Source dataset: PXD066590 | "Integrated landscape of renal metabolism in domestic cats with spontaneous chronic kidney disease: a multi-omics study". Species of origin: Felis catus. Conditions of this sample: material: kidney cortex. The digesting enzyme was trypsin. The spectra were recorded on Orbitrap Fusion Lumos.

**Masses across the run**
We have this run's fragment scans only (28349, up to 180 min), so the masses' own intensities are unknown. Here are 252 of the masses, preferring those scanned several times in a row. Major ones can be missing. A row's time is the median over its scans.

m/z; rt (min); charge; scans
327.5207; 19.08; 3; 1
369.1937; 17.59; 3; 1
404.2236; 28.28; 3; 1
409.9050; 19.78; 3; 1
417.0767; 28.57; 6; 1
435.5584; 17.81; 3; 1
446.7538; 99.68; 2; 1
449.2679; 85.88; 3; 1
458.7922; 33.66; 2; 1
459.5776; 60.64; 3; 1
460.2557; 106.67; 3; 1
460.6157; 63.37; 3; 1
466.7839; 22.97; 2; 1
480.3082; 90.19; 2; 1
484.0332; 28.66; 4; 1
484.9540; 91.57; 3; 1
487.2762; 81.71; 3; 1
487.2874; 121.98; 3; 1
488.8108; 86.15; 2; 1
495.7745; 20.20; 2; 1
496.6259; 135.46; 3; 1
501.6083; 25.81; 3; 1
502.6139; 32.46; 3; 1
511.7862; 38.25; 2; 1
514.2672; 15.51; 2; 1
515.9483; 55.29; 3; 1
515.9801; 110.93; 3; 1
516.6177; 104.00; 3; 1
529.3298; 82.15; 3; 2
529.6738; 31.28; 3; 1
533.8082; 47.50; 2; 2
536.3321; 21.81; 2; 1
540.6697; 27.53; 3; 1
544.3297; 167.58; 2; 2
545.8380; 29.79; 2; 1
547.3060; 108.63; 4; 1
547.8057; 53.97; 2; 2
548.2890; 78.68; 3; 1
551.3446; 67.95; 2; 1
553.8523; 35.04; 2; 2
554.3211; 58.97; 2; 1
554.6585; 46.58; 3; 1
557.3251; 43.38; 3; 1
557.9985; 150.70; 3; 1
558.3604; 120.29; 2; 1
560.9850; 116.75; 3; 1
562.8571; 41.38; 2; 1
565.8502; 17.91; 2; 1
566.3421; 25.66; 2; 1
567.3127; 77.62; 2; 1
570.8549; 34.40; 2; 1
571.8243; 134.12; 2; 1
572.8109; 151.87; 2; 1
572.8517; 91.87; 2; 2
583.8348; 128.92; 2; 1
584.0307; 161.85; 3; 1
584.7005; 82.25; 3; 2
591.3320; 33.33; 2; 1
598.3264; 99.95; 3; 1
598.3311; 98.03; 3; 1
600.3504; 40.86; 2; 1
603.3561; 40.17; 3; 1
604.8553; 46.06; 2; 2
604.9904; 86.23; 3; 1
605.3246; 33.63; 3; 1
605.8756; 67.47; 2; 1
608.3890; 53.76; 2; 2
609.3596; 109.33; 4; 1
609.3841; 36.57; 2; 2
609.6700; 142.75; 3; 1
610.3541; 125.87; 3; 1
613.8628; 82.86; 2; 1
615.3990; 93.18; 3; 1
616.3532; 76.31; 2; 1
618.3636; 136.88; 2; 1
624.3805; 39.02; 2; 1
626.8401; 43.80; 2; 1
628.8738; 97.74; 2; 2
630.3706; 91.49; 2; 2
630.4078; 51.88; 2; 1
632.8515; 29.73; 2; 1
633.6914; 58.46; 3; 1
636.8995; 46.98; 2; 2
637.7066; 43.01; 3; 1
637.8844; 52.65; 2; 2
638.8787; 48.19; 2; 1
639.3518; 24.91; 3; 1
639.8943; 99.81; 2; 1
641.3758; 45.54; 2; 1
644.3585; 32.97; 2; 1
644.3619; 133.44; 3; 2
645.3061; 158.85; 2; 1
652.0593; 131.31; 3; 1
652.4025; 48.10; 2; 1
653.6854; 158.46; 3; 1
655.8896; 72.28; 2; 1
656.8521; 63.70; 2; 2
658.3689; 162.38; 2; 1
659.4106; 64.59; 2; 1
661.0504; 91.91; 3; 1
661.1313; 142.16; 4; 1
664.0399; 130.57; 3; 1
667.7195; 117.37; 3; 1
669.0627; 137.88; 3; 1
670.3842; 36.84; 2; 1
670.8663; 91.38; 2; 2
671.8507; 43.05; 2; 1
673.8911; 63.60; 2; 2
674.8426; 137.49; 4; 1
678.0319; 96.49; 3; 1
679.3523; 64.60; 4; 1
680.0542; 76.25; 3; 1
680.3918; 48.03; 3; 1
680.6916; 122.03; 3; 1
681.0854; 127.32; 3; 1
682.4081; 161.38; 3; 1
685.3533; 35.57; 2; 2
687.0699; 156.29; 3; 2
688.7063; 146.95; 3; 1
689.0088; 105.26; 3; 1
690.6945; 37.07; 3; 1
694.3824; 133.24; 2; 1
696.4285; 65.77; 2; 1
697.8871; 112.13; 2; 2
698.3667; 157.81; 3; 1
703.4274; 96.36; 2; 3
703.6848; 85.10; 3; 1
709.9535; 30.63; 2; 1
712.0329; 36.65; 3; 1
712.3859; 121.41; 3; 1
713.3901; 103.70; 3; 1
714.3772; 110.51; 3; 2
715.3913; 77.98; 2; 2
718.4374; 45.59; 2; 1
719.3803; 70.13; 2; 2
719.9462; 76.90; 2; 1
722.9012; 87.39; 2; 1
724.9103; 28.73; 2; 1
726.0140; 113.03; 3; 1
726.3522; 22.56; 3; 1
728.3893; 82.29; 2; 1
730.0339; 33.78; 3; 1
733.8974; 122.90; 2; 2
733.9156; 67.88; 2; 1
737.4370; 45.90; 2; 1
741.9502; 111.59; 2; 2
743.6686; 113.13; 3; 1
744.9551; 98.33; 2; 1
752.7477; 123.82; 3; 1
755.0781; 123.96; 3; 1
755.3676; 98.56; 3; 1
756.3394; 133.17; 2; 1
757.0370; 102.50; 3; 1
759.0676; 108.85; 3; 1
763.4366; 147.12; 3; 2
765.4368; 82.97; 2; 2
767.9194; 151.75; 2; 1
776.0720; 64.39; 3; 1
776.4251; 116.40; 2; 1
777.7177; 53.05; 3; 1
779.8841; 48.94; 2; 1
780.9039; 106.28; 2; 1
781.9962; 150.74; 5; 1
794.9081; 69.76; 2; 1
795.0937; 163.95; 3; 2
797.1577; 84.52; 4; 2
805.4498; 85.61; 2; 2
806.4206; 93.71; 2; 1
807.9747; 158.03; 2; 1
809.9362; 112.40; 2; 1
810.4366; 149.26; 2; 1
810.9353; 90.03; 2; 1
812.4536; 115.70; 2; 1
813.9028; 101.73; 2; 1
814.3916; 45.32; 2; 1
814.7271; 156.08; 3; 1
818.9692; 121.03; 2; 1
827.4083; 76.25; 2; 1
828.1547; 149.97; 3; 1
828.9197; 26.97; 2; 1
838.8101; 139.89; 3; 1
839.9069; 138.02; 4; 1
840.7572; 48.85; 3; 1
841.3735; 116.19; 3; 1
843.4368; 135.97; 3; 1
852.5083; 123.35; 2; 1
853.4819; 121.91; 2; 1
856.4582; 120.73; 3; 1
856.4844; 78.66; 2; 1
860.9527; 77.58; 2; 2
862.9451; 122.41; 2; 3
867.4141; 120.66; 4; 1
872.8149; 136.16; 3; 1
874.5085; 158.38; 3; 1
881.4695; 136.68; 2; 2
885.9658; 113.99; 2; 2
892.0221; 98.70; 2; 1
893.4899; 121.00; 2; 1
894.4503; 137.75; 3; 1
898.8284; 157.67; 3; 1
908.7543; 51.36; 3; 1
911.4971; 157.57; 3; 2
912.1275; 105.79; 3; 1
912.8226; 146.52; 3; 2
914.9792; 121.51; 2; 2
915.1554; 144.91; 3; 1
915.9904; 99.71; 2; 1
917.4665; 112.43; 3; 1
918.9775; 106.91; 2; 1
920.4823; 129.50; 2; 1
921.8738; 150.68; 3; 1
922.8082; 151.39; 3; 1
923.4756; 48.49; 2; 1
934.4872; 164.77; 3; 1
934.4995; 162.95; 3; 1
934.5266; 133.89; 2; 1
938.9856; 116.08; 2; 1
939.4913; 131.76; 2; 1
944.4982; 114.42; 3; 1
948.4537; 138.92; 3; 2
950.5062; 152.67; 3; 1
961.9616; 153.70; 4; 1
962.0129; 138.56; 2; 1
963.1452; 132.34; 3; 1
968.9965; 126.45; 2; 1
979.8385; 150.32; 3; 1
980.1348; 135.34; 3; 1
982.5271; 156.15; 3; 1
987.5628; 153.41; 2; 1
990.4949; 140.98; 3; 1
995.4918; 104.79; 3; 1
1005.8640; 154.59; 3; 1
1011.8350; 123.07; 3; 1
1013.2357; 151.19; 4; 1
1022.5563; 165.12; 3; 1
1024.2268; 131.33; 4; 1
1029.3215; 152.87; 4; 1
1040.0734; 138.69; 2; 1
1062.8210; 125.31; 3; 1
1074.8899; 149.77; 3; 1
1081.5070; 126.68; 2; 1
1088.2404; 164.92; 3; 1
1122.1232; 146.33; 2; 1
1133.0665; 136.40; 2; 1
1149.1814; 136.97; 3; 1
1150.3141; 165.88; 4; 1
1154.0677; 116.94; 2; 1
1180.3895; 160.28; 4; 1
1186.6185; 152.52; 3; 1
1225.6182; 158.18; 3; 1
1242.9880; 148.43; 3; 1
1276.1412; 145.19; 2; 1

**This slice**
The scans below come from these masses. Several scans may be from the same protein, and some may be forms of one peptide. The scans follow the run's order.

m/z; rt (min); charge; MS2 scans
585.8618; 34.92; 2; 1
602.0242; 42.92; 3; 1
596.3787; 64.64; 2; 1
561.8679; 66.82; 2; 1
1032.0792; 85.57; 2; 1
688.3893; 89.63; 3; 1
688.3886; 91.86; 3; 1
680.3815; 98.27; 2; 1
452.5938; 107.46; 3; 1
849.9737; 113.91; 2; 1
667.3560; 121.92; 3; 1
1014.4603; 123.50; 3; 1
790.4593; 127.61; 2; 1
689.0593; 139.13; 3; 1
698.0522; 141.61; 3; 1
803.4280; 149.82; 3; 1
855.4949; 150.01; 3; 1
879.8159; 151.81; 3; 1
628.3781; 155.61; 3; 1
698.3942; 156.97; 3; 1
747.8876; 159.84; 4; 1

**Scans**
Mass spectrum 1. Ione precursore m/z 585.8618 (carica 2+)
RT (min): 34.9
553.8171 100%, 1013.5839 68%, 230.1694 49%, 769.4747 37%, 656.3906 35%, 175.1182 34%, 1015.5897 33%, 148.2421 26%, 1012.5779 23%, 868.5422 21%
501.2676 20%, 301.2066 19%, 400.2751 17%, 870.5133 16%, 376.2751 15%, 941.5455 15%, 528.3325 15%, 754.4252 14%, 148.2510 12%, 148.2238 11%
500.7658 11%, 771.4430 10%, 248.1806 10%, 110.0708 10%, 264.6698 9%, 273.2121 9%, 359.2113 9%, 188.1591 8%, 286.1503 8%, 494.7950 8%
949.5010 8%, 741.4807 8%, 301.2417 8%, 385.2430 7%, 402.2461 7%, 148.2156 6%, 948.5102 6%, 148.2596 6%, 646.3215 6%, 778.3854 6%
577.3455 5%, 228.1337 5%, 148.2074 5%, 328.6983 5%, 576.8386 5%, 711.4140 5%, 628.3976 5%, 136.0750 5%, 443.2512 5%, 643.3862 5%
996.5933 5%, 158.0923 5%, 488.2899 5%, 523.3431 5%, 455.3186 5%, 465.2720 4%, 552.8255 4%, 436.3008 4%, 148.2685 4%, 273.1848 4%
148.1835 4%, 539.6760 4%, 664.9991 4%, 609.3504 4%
Proposed sequence: (+229.16)-AVQQLVQR [firm, 99%]
Identified fragments: 175.1182 (y1) | 402.2461 (y3) | 643.3862 (y5) | 771.4430 (y6) | 870.5133 (y7) | 301.2066 (b1) | 400.2751 (b2) | 528.3325 (b3) | 656.3906 (b4) | 769.4747 (b5) | 868.5422 (b6) | 996.5933 (b7) | 158.0923 (y1-NH3) | 286.1503 (y2-NH3) | 754.4252 (y6-NH3) | 273.2121 (a1) | 628.3976 (a4) | 741.4807 (a5) | 577.3455 (p-NH3++) | 230.1694 (tag ion)

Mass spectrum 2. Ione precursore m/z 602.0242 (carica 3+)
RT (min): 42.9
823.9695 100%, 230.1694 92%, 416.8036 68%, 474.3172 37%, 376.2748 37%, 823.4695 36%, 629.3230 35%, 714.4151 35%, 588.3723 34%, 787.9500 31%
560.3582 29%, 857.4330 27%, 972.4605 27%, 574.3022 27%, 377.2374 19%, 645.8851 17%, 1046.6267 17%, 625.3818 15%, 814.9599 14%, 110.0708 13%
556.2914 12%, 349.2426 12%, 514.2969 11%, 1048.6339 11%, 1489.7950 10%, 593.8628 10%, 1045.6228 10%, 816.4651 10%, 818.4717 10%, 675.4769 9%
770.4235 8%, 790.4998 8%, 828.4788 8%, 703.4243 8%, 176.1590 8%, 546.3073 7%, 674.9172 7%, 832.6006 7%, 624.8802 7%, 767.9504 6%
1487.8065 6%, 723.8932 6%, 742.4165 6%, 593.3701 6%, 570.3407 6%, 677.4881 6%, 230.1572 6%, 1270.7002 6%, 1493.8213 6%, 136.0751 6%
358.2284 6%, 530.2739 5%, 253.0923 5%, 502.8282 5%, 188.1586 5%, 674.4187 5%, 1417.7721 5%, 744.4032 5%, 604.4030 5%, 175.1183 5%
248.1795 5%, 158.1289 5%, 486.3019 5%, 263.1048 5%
Proposed sequence: (+229.16)-FHDIDDVK(+229.16)K(+229.16) [firm, 99%]
Identified fragments: 376.2748 (y1) | 832.6006 (y3) | 416.8036 (y3++) | 474.3172 (y4++) | 588.3723 (y6++) | 645.8851 (y7++) | 714.4151 (y8++) | 377.2374 (b1) | 514.2969 (b2) | 629.3230 (b3) | 857.4330 (b5) | 972.4605 (b6) | 1045.6228 (y5-NH3) | 349.2426 (a1) | 486.3019 (a2) | 110.0708 (imm. H) | 230.1694 (tag ion)

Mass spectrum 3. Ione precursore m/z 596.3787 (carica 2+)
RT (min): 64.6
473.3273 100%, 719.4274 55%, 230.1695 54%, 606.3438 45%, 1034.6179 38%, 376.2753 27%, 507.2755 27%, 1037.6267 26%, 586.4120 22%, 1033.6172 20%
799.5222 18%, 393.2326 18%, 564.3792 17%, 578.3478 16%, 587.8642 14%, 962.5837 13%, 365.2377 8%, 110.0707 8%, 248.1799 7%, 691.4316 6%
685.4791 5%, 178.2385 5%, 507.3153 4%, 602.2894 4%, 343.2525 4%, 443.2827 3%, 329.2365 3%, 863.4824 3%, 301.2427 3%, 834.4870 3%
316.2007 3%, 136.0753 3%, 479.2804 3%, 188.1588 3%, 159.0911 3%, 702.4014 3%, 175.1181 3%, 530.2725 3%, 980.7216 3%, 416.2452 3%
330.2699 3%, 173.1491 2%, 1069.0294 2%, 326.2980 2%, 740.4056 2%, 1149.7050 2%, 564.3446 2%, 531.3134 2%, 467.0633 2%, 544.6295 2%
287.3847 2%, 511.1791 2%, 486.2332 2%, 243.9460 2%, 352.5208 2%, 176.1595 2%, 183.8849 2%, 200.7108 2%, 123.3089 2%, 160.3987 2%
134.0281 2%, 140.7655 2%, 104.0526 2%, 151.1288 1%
Proposed sequence: not identified

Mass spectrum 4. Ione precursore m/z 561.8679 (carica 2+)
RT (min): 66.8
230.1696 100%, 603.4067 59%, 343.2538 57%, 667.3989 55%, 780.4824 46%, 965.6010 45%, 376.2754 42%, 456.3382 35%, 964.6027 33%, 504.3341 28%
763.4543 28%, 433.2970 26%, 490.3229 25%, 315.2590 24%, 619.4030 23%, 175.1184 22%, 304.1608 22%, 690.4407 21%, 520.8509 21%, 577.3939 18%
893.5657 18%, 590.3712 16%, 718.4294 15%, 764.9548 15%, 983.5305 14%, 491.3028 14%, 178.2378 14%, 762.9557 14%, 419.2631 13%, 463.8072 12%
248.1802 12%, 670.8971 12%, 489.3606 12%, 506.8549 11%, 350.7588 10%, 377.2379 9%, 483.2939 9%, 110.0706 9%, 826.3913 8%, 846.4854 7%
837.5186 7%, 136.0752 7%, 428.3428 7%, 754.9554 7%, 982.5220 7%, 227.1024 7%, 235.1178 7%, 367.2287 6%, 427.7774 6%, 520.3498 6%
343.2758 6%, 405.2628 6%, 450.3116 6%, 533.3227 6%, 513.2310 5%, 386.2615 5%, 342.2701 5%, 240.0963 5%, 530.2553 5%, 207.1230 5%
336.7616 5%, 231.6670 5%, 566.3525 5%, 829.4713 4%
Proposed sequence: no peptide assigned

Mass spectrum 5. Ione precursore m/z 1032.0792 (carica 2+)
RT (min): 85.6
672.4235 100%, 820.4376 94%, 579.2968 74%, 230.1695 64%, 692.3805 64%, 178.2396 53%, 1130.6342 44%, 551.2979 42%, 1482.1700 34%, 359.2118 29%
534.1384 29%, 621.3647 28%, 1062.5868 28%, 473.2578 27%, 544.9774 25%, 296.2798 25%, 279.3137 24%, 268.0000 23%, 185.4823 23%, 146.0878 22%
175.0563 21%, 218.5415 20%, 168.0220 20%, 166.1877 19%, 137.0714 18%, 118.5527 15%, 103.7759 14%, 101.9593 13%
Proposed sequence: (+229.16)-EGYLQIGATTQPAQK(+229.16) [good, 90%]
Identified fragments: 672.4235 (y4) | 1130.6342 (y9) | 359.2118 (b1) | 579.2968 (b3) | 692.3805 (b4) | 820.4376 (b5) | 551.2979 (a3) | 230.1695 (tag ion)

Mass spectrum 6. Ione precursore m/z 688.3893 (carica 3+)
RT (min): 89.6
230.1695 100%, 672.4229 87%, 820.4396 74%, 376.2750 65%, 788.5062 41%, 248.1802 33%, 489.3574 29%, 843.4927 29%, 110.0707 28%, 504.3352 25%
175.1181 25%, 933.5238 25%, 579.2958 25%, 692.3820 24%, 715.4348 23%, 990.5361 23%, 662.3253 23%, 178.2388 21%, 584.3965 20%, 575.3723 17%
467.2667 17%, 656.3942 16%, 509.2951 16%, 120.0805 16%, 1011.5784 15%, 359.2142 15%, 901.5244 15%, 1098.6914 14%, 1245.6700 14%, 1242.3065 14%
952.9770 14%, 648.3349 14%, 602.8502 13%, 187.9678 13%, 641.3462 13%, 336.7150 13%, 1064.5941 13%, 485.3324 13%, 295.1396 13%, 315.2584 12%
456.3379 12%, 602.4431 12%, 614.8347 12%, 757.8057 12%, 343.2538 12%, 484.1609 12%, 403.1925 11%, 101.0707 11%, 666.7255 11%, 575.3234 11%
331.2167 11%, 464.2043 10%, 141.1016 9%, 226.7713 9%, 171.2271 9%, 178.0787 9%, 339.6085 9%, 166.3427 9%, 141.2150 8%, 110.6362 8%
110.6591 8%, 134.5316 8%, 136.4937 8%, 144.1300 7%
Same neutral mass as scan 5, at another charge, but 4 min later. Shared peaks include that scan's b1, b3, b4, b5 and y4.
Proposed sequence: (+229.16)-EGYLQIGATTQPAQK(+229.16) [firm, 99%]
Identified fragments: 376.2750 (y1) | 504.3352 (y2) | 575.3723 (y3) | 672.4229 (y4) | 336.7150 (y4++) | 901.5244 (y6) | 359.2142 (b1) | 579.2958 (b3) | 692.3820 (b4) | 820.4396 (b5) | 933.5238 (b6) | 990.5361 (b7) | 1245.6700 (b10-H2O) | 331.2167 (a1) | 101.0707 (imm. Q) | 230.1695 (tag ion)

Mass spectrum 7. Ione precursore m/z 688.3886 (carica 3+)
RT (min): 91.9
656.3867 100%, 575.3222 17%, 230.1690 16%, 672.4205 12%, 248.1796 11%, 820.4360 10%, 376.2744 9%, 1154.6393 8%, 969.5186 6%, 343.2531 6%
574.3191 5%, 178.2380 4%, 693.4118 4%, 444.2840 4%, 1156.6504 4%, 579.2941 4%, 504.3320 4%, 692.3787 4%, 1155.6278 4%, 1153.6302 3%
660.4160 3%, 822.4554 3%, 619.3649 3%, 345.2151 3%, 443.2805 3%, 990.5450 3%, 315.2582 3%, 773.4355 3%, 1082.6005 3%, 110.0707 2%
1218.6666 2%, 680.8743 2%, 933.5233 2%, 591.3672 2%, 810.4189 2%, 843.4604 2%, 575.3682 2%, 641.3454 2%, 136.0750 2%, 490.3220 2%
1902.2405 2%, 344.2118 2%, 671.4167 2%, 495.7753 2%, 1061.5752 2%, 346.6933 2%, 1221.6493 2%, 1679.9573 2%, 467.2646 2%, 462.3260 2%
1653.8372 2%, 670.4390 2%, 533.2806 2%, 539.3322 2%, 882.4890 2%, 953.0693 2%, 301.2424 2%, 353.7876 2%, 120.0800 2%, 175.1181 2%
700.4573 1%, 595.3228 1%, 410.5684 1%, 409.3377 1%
The same neutral mass as scan 5, at another charge, but 6 min later. The peaks in common include that scan's b3, b4, b5 and y4.
Proposed sequence: (+229.16)-EGYLQIGATTQPAQK(+229.16) [firm, 99%]
Identified fragments: 376.2744 (y1) | 504.3320 (y2) | 575.3682 (y3) | 672.4205 (y4) | 579.2941 (b3) | 692.3787 (b4) | 820.4360 (b5) | 933.5233 (b6) | 990.5450 (b7) | 1061.5752 (b8) | 136.0750 (imm. Y) | 230.1690 (tag ion)

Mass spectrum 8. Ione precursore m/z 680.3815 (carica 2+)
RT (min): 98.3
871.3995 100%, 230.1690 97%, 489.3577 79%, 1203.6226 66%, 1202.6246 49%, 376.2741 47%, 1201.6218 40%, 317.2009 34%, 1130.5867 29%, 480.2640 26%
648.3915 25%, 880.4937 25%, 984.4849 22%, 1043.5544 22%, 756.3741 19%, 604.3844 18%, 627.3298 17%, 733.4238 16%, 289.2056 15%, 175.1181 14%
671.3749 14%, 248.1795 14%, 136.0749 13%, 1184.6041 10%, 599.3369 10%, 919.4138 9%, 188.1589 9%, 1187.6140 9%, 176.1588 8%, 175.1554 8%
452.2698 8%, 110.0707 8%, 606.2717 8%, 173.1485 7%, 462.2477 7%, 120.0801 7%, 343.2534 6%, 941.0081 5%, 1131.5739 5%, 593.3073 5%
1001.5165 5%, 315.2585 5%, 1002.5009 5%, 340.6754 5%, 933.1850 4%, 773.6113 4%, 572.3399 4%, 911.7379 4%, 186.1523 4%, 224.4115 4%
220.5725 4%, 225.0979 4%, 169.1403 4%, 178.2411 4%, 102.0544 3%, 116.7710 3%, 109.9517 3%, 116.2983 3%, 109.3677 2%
Proposed sequence: (+229.16)-SYFEDLK(+229.16) [firm, 99%]
Identified fragments: 376.2741 (y1) | 489.3577 (y2) | 604.3844 (y3) | 733.4238 (y4) | 880.4937 (y5) | 1043.5544 (y6) | 317.2009 (b1) | 480.2640 (b2) | 627.3298 (b3) | 756.3741 (b4) | 871.3995 (b5) | 984.4849 (b6) | 289.2056 (a1) | 452.2698 (a2) | 599.3369 (a3) | 671.3749 (p-H2O++) | 102.0544 (imm. E) | 120.0801 (imm. F) | 136.0749 (imm. Y) | 230.1690 (tag ion)

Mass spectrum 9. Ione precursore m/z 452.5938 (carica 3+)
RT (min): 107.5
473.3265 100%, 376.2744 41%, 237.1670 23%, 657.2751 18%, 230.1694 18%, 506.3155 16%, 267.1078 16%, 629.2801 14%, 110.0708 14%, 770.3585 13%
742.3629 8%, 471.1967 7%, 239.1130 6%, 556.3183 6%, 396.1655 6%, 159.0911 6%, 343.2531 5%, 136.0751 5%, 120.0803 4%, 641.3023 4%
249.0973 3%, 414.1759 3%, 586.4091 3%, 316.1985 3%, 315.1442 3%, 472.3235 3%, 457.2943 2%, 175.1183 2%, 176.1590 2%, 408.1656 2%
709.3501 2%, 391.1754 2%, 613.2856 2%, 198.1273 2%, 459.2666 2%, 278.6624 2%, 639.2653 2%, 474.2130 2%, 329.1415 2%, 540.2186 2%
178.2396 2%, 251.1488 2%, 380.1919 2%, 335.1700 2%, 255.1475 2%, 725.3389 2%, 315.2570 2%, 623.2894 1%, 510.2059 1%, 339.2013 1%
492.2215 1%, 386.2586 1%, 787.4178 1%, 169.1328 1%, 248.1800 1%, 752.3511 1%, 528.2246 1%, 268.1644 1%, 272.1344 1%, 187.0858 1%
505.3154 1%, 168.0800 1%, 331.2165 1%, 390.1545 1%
Proposed sequence: HEFGWLLPK(+229.16) [firm, 99%]
Identified fragments: 376.2744 (y1) | 473.3265 (y2) | 237.1670 (y2++) | 586.4091 (y3) | 267.1078 (b2) | 414.1759 (b3) | 471.1967 (b4) | 657.2751 (b5) | 329.1415 (b5++) | 770.3585 (b6) | 249.0973 (b2-H2O) | 396.1655 (b3-H2O) | 639.2653 (b5-H2O) | 752.3511 (b6-H2O) | 239.1130 (a2) | 629.2801 (a5) | 742.3629 (a6) | 391.1754 (int FGW) | 110.0708 (imm. H) | 120.0803 (imm. F) | 159.0911 (imm. W) | 230.1694 (tag ion)

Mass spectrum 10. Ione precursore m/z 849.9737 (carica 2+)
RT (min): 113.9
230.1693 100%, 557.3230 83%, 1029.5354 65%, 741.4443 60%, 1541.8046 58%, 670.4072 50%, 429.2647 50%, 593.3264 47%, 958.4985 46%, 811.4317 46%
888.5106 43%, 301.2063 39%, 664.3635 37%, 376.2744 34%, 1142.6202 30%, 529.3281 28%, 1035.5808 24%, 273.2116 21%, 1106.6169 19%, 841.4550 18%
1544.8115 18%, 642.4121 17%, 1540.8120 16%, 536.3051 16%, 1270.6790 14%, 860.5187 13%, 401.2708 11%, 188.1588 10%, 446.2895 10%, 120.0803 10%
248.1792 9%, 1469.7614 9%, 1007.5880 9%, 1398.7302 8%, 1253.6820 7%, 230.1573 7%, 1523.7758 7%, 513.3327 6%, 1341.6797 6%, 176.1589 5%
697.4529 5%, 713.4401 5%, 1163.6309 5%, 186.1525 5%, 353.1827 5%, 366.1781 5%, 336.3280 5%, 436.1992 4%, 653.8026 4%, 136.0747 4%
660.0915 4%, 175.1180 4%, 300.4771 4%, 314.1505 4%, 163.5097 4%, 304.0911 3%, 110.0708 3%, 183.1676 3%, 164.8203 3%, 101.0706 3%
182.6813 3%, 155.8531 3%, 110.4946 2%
Proposed sequence: (+229.16)-AQQIAFFAGC(+57.02)K(+229.16) [firm, 99%]
Identified fragments: 376.2744 (y1) | 536.3051 (y2) | 593.3264 (y3) | 664.3635 (y4) | 811.4317 (y5) | 958.4985 (y6) | 1029.5354 (y7) | 1142.6202 (y8) | 1270.6790 (y9) | 1398.7302 (y10) | 301.2063 (b1) | 429.2647 (b2) | 557.3230 (b3) | 670.4072 (b4) | 741.4443 (b5) | 888.5106 (b6) | 1035.5808 (b7) | 1106.6169 (b8) | 1163.6309 (b9) | 273.2116 (a1) | 401.2708 (a2) | 529.3281 (a3) | 642.4121 (a4) | 860.5187 (a6) | 1007.5880 (a7) | 841.4550 (p-NH3++) | 366.1781 (int AFF) | 101.0706 (imm. Q) | 120.0803 (imm. F) | 230.1693 (tag ion)

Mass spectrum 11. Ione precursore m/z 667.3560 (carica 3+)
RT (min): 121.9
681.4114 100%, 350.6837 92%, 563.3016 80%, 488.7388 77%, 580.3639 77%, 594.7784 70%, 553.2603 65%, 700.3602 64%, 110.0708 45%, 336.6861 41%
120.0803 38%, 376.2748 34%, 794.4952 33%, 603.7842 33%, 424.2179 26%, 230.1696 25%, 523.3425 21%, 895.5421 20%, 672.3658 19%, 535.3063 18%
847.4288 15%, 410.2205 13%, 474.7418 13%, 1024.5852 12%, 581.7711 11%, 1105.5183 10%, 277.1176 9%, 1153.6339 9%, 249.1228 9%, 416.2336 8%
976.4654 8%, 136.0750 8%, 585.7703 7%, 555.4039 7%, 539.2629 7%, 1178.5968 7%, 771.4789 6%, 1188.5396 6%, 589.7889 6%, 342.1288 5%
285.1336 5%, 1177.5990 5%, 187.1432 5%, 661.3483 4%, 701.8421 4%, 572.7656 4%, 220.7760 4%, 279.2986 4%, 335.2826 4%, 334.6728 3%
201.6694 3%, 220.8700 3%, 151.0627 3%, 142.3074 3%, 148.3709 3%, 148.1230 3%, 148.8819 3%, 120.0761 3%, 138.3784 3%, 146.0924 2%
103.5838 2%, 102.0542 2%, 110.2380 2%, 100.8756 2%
Proposed sequence: (+229.16)-EGFHFEETLTGFK(+229.16) [firm, 99%]
Identified fragments: 376.2748 (y1) | 523.3425 (y2) | 580.3639 (y3) | 681.4114 (y4) | 794.4952 (y5) | 895.5421 (y6) | 1024.5852 (y7) | 1153.6339 (y8) | 416.2336 (b2) | 563.3016 (b3) | 700.3602 (b4) | 350.6837 (b4++) | 847.4288 (b5) | 424.2179 (b5++) | 976.4654 (b6) | 488.7388 (b6++) | 1105.5183 (b7) | 553.2603 (b7++) | 603.7842 (b8++) | 1188.5396 (b8-H2O) | 594.7784 (b8-H2O++) | 701.8421 (b10-H2O++) | 535.3063 (a3) | 672.3658 (a4) | 661.3483 (p-H2O+++) | 249.1228 (int FE-CO) | 277.1176 (int FE) | 285.1336 (int FH) | 102.0542 (imm. E) | 110.0708 (imm. H) | 120.0803 (imm. F) | 230.1696 (tag ion)

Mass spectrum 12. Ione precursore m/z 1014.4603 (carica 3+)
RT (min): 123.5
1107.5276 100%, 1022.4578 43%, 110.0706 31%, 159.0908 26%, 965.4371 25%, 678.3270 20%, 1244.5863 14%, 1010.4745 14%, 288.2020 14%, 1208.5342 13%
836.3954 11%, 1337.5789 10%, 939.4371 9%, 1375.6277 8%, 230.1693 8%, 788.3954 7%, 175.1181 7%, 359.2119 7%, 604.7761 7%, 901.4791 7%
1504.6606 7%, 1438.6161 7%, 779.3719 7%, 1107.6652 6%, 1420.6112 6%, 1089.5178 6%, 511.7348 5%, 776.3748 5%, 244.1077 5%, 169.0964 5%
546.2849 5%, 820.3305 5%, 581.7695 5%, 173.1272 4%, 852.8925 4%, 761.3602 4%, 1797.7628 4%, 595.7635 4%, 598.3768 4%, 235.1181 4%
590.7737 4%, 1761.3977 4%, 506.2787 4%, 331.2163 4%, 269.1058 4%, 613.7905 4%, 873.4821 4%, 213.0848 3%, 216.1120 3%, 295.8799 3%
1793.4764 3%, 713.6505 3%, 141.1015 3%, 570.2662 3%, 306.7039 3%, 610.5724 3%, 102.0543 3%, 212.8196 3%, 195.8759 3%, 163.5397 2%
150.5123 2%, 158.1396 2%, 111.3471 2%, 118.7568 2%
Proposed sequence: (+229.16)-EFGDTGEGWETVEMHPAYTEEELR [firm, 99%]
Identified fragments: 175.1181 (y1) | 288.2020 (y2) | 546.2849 (y4) | 776.3748 (y6) | 939.4371 (y7) | 1010.4745 (y8) | 1107.5276 (y9) | 1244.5863 (y10) | 1375.6277 (y11) | 1504.6606 (y12) | 852.8925 (y14++) | 359.2119 (b1) | 506.2787 (b2) | 678.3270 (b4) | 779.3719 (b5) | 836.3954 (b6) | 965.4371 (b7) | 1022.4578 (b8) | 1208.5342 (b9) | 1337.5789 (b10) | 1438.6161 (b11) | 1797.7628 (b14) | 1089.5178 (y9-H2O) | 613.7905 (y10-H2O++) | 761.3602 (b5-H2O) | 1420.6112 (b11-H2O) | 331.2163 (a1) | 141.1015 (int PA-CO) | 169.0964 (int PA) | 216.1120 (int GW-CO) | 235.1181 (int HP) | 244.1077 (int GW) | 269.1058 (int MH) | 102.0543 (imm. E) | 110.0706 (imm. H) | 159.0908 (imm. W) | 230.1693 (tag ion)

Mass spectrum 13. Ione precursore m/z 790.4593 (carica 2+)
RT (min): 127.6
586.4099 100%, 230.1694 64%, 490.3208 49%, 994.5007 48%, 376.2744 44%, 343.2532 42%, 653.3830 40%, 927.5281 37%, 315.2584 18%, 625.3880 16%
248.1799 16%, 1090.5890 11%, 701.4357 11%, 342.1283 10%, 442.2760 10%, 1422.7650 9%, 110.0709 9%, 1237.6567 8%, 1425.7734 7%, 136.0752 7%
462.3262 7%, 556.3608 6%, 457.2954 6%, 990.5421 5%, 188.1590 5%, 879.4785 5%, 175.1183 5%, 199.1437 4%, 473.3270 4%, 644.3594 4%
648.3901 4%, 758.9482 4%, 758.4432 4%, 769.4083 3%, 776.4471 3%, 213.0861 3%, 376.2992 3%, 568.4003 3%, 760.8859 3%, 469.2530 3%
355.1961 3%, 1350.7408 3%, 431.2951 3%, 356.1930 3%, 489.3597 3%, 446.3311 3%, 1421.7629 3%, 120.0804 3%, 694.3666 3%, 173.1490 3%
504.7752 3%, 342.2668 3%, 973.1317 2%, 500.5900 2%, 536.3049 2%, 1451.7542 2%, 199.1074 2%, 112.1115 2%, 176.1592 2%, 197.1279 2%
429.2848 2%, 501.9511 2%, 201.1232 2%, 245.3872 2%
Proposed sequence: (+229.16)-LFYPEDPIK(+229.16) [firm, 99%]
Identified fragments: 376.2744 (y1) | 489.3597 (y2) | 586.4099 (y3) | 701.4357 (y4) | 927.5281 (y6) | 1090.5890 (y7) | 1237.6567 (y8) | 343.2532 (b1) | 490.3208 (b2) | 653.3830 (b3) | 879.4785 (b5) | 994.5007 (b6) | 568.4003 (y3-H2O) | 315.2584 (a1) | 462.3262 (a2) | 625.3880 (a3) | 213.0861 (int DP) | 342.1283 (int PED) | 120.0804 (imm. F) | 136.0752 (imm. Y) | 230.1694 (tag ion)

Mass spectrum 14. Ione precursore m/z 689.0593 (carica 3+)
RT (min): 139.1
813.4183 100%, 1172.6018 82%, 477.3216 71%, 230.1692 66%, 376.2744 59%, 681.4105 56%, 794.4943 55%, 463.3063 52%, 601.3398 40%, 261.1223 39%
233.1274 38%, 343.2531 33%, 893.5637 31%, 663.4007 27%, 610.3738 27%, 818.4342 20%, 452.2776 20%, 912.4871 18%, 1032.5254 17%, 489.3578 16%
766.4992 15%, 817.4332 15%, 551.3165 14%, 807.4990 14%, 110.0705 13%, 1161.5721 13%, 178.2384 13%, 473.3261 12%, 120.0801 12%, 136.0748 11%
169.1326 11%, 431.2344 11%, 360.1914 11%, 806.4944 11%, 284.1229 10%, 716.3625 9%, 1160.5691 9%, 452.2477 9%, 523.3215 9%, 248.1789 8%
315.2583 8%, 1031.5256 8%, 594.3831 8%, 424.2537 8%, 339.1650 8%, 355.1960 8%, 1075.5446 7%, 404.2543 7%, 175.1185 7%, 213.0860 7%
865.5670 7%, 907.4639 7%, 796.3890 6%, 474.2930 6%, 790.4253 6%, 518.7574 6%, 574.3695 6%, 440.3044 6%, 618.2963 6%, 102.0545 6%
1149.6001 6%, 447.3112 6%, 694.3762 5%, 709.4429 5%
Proposed sequence: (+229.16)-LPPGSLVPYVPDAVGQAR [firm, 99%]
Identified fragments: 175.1185 (y1) | 431.2344 (y4) | 601.3398 (y6) | 716.3625 (y7) | 813.4183 (y8) | 912.4871 (y9) | 1075.5446 (y10) | 1172.6018 (y11) | 343.2531 (b1) | 440.3044 (b2) | 594.3831 (b4) | 681.4105 (b5) | 794.4943 (b6) | 893.5637 (b7) | 796.3890 (y8-NH3) | 663.4007 (b5-H2O) | 315.2583 (a1) | 766.4992 (a6) | 865.5670 (a7) | 213.0860 (int PD) | 233.1274 (int PY-CO) | 261.1223 (int PY) | 284.1229 (int PDA) | 339.1650 (int PPGS) | 355.1960 (int PGSL) | 360.1914 (int VPY) | 452.2477 (int PPGSL) | 551.3165 (int PPGSLV) | 136.0748 (imm. Y) | 230.1692 (tag ion)
Further peaks fit a co-eluting peptide: (+229.16)-IMVEDVDEPPVFSK(+229.16) (3+), giving 376.2744 (y1) | 463.3063 (y2) | 474.2930 (b2) | 610.3738 (y3) | 709.4429 (y4) | 806.4944 (y5) | 817.4332 (b5) | 1031.5256 (b7) | 1160.5691 (b8)

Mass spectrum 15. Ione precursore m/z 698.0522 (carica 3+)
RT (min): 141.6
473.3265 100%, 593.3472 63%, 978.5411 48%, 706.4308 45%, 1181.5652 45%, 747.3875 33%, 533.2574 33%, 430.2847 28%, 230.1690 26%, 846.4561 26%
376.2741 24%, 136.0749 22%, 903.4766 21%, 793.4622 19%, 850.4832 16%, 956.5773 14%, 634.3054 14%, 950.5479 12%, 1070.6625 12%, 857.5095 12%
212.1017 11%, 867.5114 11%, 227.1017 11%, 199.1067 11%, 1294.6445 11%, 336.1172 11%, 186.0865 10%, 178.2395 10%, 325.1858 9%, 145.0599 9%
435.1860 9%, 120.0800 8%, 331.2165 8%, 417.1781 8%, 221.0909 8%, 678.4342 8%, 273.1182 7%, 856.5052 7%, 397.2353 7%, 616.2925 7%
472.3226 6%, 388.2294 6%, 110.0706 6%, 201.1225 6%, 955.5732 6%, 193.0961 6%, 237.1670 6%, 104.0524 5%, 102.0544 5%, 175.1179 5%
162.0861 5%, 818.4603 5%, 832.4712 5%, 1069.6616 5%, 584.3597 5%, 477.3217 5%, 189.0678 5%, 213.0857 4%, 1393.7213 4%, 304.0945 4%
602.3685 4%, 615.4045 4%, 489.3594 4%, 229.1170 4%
Proposed sequence: (+229.16)-GMN(+0.98)TLVGYDLVPEPK(+229.16) [good, 95%]
Identified fragments: 376.2741 (y1) | 473.3265 (y2) | 237.1670 (y2++) | 602.3685 (y3) | 533.2574 (b3) | 634.3054 (b4) | 747.3875 (b5) | 846.4561 (b6) | 903.4766 (b7) | 1181.5652 (b9) | 1294.6445 (b10) | 1393.7213 (b11) | 584.3597 (y3-H2O) | 616.2925 (b4-H2O) | 818.4603 (a6) | 336.1172 (int GYD) | 435.1860 (int VGYD) | 102.0544 (imm. E) | 104.0524 (imm. M) | 136.0749 (imm. Y) | 230.1690 (tag ion)

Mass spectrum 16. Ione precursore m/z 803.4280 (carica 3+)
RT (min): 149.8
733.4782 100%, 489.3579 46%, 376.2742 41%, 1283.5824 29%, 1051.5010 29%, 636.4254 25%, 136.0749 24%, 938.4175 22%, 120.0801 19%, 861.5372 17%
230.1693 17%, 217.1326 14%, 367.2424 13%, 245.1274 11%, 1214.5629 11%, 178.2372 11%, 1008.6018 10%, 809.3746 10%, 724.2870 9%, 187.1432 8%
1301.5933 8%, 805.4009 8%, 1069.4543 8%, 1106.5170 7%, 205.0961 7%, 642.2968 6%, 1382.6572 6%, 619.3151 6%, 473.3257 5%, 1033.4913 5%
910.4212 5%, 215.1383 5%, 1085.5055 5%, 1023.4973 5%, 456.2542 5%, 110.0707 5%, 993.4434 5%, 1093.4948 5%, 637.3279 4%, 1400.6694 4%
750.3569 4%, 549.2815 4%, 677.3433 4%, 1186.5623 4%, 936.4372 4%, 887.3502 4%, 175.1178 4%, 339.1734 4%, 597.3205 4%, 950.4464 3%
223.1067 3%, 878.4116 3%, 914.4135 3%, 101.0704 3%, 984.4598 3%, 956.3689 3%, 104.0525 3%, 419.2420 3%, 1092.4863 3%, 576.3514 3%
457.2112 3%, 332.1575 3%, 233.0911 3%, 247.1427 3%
Proposed sequence: TLIGDHGDELYSVFGAPFLK(+229.16) [firm, 99%]
Identified fragments: 376.2742 (y1) | 489.3579 (y2) | 636.4254 (y3) | 733.4782 (y4) | 367.2424 (y4++) | 861.5372 (y6) | 1008.6018 (y7) | 215.1383 (b2) | 637.3279 (b6) | 809.3746 (b8) | 938.4175 (b9) | 1051.5010 (b10) | 1214.5629 (b11) | 1301.5933 (b12) | 1400.6694 (b13) | 619.3151 (b6-H2O) | 1033.4913 (b10-H2O) | 1283.5824 (b12-H2O) | 642.2968 (b12-H2O++) | 1382.6572 (b13-H2O) | 187.1432 (a2) | 910.4212 (a9) | 1186.5623 (a11) | 205.0961 (int FG) | 217.1326 (int PF-CO) | 245.1274 (int PF) | 247.1427 (int VF) | 110.0707 (imm. H) | 120.0801 (imm. F) | 136.0749 (imm. Y) | 230.1693 (tag ion)

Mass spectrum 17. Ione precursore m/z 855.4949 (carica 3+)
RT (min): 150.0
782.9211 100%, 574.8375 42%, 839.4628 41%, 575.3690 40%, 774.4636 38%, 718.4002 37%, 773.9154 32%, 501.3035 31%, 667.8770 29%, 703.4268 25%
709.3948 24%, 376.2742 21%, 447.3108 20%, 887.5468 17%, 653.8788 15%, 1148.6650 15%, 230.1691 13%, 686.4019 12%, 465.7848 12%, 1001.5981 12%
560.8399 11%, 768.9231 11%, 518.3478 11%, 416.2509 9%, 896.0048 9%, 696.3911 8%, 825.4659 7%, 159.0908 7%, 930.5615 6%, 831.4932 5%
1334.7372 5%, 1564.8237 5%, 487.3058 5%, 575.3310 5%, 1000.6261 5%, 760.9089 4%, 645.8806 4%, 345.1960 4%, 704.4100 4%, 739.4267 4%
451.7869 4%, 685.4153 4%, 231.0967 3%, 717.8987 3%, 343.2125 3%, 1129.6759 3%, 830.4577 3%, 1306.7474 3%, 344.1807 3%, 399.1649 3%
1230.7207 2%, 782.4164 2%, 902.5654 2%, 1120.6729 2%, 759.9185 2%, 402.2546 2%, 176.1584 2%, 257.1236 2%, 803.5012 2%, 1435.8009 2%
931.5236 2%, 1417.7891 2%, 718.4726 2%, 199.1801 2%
Proposed sequence: (+229.16)-DK(+229.16)EVAFWTELLAQGAAK(+229.16) [firm, 99%]
Identified fragments: 376.2742 (y1) | 447.3108 (y2) | 518.3478 (y3) | 575.3690 (y4) | 703.4268 (y5) | 774.4636 (y6) | 887.5468 (y7) | 1000.6261 (y8) | 1129.6759 (y9) | 1230.7207 (y10) | 345.1960 (b1) | 831.4932 (b3) | 416.2509 (b3++) | 930.5615 (b4) | 465.7848 (b4++) | 1001.5981 (b5) | 501.3035 (b5++) | 1148.6650 (b6) | 574.8375 (b6++) | 1334.7372 (b7) | 667.8770 (b7++) | 1435.8009 (b8) | 718.4002 (b8++) | 1564.8237 (b9) | 782.9211 (b9++) | 839.4628 (b10++) | 896.0048 (b11++) | 931.5236 (b12++) | 686.4019 (y5-NH3) | 343.2125 (b2-NH3++) | 1417.7891 (b8-H2O) | 709.3948 (b8-H2O++) | 773.9154 (b9-H2O++) | 830.4577 (b10-H2O++) | 803.5012 (a3) | 902.5654 (a4) | 1120.6729 (a6) | 1306.7474 (a7) | 231.0967 (int TE) | 257.1236 (int AQG) | 344.1807 (int TEL) | 487.3058 (int K(+229.16)E) | 159.0908 (imm. W) | 230.1691 (tag ion)

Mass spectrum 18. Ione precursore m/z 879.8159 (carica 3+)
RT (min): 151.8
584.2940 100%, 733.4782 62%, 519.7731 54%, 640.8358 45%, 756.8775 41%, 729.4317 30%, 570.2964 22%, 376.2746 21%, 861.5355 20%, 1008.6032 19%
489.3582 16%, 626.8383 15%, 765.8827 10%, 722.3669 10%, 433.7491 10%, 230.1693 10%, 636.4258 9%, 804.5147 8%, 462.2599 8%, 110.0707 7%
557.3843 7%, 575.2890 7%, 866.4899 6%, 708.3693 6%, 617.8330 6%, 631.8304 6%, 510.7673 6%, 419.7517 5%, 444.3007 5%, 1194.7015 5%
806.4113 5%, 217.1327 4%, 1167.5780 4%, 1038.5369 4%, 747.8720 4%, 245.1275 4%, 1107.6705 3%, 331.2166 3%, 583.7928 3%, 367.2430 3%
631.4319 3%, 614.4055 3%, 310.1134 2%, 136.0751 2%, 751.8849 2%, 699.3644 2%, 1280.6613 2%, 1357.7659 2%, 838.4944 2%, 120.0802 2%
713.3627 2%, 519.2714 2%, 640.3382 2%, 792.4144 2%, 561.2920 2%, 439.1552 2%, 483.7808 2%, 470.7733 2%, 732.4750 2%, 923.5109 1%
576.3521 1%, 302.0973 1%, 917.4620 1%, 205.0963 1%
Against scan 16, the neutral mass is about 229.16 Da heavier. Recurring here: that scan's y1, y2, y3, y4, y4++, y6 and y7. Moved by the same mass: that scan's b2 to 444.3007, b6 to 866.4899, b8 to 1038.5369, b9 to 1167.5780, b10 to 1280.6613.
Proposed sequence: (+229.16)-TLIGDHGDELYSVFGAPFLK(+229.16) [firm, 99%]
Identified fragments: 376.2746 (y1) | 489.3582 (y2) | 636.4258 (y3) | 733.4782 (y4) | 367.2430 (y4++) | 804.5147 (y5) | 861.5355 (y6) | 1008.6032 (y7) | 1107.6705 (y8) | 1194.7015 (y9) | 1357.7659 (y10) | 331.2166 (b1) | 444.3007 (b2) | 557.3843 (b3) | 614.4055 (b4) | 729.4317 (b5) | 866.4899 (b6) | 433.7491 (b6++) | 923.5109 (b7) | 462.2599 (b7++) | 1038.5369 (b8) | 519.7731 (b8++) | 1167.5780 (b9) | 584.2940 (b9++) | 1280.6613 (b10) | 640.8358 (b10++) | 722.3669 (b11++) | 765.8827 (b12++) | 917.4620 (b15++) | 510.7673 (b8-H2O++) | 575.2890 (b9-H2O++) | 631.8304 (b10-H2O++) | 713.3627 (b11-H2O++) | 756.8775 (b12-H2O++) | 806.4113 (b13-H2O++) | 838.4944 (a6) | 205.0963 (int FG) | 217.1327 (int PF-CO) | 245.1275 (int PF) | 302.0973 (int GDE) | 310.1134 (int GDH) | 439.1552 (int HGDE) | 110.0707 (imm. H) | 120.0802 (imm. F) | 136.0751 (imm. Y) | 230.1693 (tag ion)

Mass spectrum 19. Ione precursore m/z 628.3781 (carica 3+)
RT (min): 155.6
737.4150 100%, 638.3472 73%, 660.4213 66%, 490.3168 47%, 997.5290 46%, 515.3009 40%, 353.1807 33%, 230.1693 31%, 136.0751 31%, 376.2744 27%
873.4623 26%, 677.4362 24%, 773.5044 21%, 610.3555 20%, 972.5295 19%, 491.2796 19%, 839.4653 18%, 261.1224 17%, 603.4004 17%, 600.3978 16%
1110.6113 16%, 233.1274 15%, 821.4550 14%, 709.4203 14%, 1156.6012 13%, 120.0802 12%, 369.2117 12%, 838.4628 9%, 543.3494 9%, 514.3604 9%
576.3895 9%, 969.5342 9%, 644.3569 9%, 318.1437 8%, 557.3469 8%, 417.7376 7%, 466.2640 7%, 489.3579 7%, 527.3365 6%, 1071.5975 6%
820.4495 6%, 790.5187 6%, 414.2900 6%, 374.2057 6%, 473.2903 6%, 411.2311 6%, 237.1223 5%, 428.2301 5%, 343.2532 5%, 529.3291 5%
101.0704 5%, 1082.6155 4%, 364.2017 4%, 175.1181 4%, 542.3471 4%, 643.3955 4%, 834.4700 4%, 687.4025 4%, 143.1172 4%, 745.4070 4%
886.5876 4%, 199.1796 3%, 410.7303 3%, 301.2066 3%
Proposed sequence: (+229.16)-FNFVPYIIGINK(+229.16) [firm, 99%]
Identified fragments: 376.2744 (y1) | 490.3168 (y2) | 603.4004 (y3) | 660.4213 (y4) | 773.5044 (y5) | 886.5876 (y6) | 491.2796 (b2) | 638.3472 (b3) | 737.4150 (b4) | 834.4700 (b5) | 997.5290 (b6) | 1110.6113 (b7) | 473.2903 (y2-NH3) | 643.3955 (y4-NH3) | 610.3555 (a3) | 709.4203 (a4) | 969.5342 (a6) | 1082.6155 (a7) | 233.1274 (int PY-CO) | 261.1224 (int PY) | 374.2057 (int PYI) | 120.0802 (imm. F) | 136.0751 (imm. Y) | 230.1693 (tag ion)

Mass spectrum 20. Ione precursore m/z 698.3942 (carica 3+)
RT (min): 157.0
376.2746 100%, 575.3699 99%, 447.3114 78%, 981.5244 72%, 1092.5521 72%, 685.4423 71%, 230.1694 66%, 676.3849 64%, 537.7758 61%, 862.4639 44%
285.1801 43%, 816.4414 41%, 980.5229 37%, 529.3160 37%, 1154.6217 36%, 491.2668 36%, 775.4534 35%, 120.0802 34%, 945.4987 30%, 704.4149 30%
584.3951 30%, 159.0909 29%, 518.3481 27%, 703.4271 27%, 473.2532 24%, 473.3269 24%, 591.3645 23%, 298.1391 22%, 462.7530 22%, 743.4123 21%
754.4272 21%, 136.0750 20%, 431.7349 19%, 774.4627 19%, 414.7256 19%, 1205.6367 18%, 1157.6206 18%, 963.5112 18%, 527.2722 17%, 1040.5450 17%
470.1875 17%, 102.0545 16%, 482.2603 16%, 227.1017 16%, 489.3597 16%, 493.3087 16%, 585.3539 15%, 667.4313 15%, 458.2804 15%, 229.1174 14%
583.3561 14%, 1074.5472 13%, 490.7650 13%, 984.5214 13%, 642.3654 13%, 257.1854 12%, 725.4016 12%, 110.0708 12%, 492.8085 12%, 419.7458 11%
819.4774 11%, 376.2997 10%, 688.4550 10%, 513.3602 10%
Compared with scan 17, the neutral mass is about 471.30 Da lighter. The peaks in common include that scan's y1, y2, y3 and y4.
Proposed sequence: (+229.16)-EVAFWTELLAQ(+0.98)GAAK(+229.16) [good, 95%]
Identified fragments: 376.2746 (y1) | 447.3114 (y2) | 518.3481 (y3) | 575.3699 (y4) | 704.4149 (y5) | 775.4534 (y6) | 458.2804 (b2) | 529.3160 (b3) | 676.3849 (b4) | 862.4639 (b5) | 963.5112 (b6) | 1092.5521 (b7) | 1205.6367 (b8) | 945.4987 (b6-H2O) | 1074.5472 (b7-H2O) | 102.0545 (imm. E) | 120.0802 (imm. F) | 159.0909 (imm. W) | 230.1694 (tag ion)

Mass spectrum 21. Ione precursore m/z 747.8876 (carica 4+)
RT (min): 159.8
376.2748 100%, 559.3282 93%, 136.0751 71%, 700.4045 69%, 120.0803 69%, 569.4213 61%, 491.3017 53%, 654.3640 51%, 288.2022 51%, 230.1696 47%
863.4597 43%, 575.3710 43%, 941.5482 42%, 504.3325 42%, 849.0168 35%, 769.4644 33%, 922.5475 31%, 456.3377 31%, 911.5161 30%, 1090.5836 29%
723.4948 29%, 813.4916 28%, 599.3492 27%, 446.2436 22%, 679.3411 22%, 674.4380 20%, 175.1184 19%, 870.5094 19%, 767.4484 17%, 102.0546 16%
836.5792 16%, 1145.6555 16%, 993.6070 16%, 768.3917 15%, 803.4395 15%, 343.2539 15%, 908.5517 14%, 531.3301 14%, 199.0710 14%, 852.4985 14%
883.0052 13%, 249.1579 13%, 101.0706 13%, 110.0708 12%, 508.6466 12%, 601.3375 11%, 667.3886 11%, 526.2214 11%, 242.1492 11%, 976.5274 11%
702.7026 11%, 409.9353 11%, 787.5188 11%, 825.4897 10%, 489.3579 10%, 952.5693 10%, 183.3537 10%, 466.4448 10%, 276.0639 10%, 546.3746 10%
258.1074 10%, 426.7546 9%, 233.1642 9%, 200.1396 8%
Proposed sequence: (+229.16)-ESIPLTFSEDC(+57.02)LYLNIYTPVDLR at M+1 [firm, 99%]
Identified fragments: 175.1184 (y1) | 288.2022 (y2) | 599.3492 (y5) | 863.4597 (y7) | 1090.5836 (y9) | 446.2436 (b2) | 559.3282 (b3) | 769.4644 (b5) | 870.5094 (b6) | 852.4985 (b6-H2O) | 531.3301 (a3) | 102.0546 (imm. E) | 120.0803 (imm. F) | 136.0751 (imm. Y) | 230.1696 (tag ion)

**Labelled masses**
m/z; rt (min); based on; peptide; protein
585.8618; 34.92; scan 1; (+229.16)-AVQQLVQR; XPNPEP3
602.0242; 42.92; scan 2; (+229.16)-FHDIDDVK(+229.16)K(+229.16); PPA2
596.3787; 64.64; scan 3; not assigned; -
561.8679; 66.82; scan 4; not assigned; -
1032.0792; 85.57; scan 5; (+229.16)-EGYLQIGATTQPAQK(+229.16); CES-K1
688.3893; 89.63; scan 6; (+229.16)-EGYLQIGATTQPAQK(+229.16); CES-K1
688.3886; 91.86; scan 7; (+229.16)-EGYLQIGATTQPAQK(+229.16); CES-K1
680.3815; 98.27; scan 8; (+229.16)-SYFEDLK(+229.16); PGM2
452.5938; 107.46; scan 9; HEFGWLLPK(+229.16); CES-K1
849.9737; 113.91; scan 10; (+229.16)-AQQIAFFAGC(+57.02)K(+229.16); CES-K1
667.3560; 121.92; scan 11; (+229.16)-EGFHFEETLTGFK(+229.16); PGM2
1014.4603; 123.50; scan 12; (+229.16)-EFGDTGEGWETVEMHPAYTEEELR; NUCB1
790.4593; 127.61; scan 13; (+229.16)-LFYPEDPIK(+229.16); PHYKPL
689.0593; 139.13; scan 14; (+229.16)-LPPGSLVPYVPDAVGQAR; FLAD1
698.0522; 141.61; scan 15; (+229.16)-GMN(+0.98)TLVGYDLVPEPK(+229.16); COX5A
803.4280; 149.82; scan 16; TLIGDHGDELYSVFGAPFLK(+229.16); CES-K1
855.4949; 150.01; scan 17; (+229.16)-DK(+229.16)EVAFWTELLAQGAAK(+229.16); CES-K1
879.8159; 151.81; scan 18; (+229.16)-TLIGDHGDELYSVFGAPFLK(+229.16); CES-K1
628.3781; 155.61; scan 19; (+229.16)-FNFVPYIIGINK(+229.16); CES-K1
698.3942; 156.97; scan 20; (+229.16)-EVAFWTELLAQ(+0.98)GAAK(+229.16); CES-K1
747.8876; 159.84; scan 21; (+229.16)-ESIPLTFSEDC(+57.02)LYLNIYTPVDLR at M+1; CES-K1

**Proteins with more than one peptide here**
- Scans 5, 6, 7, 9, 10, 16, 17, 18, 19, 20 and 21: 8 peptides of Carboxylic ester hydrolase (CES-K1, Q766D7). These scans cover residues 107-129, 265-275, 341-361, 462-481, 523-537 and 540-556 of its 566 residues.
- Scans 8 and 11: 2 peptides of Phosphoglucomutase 2 (PGM2, A0ABI7YVM4). These scans cover residues 228-234 and 391-403 of its 612 residues.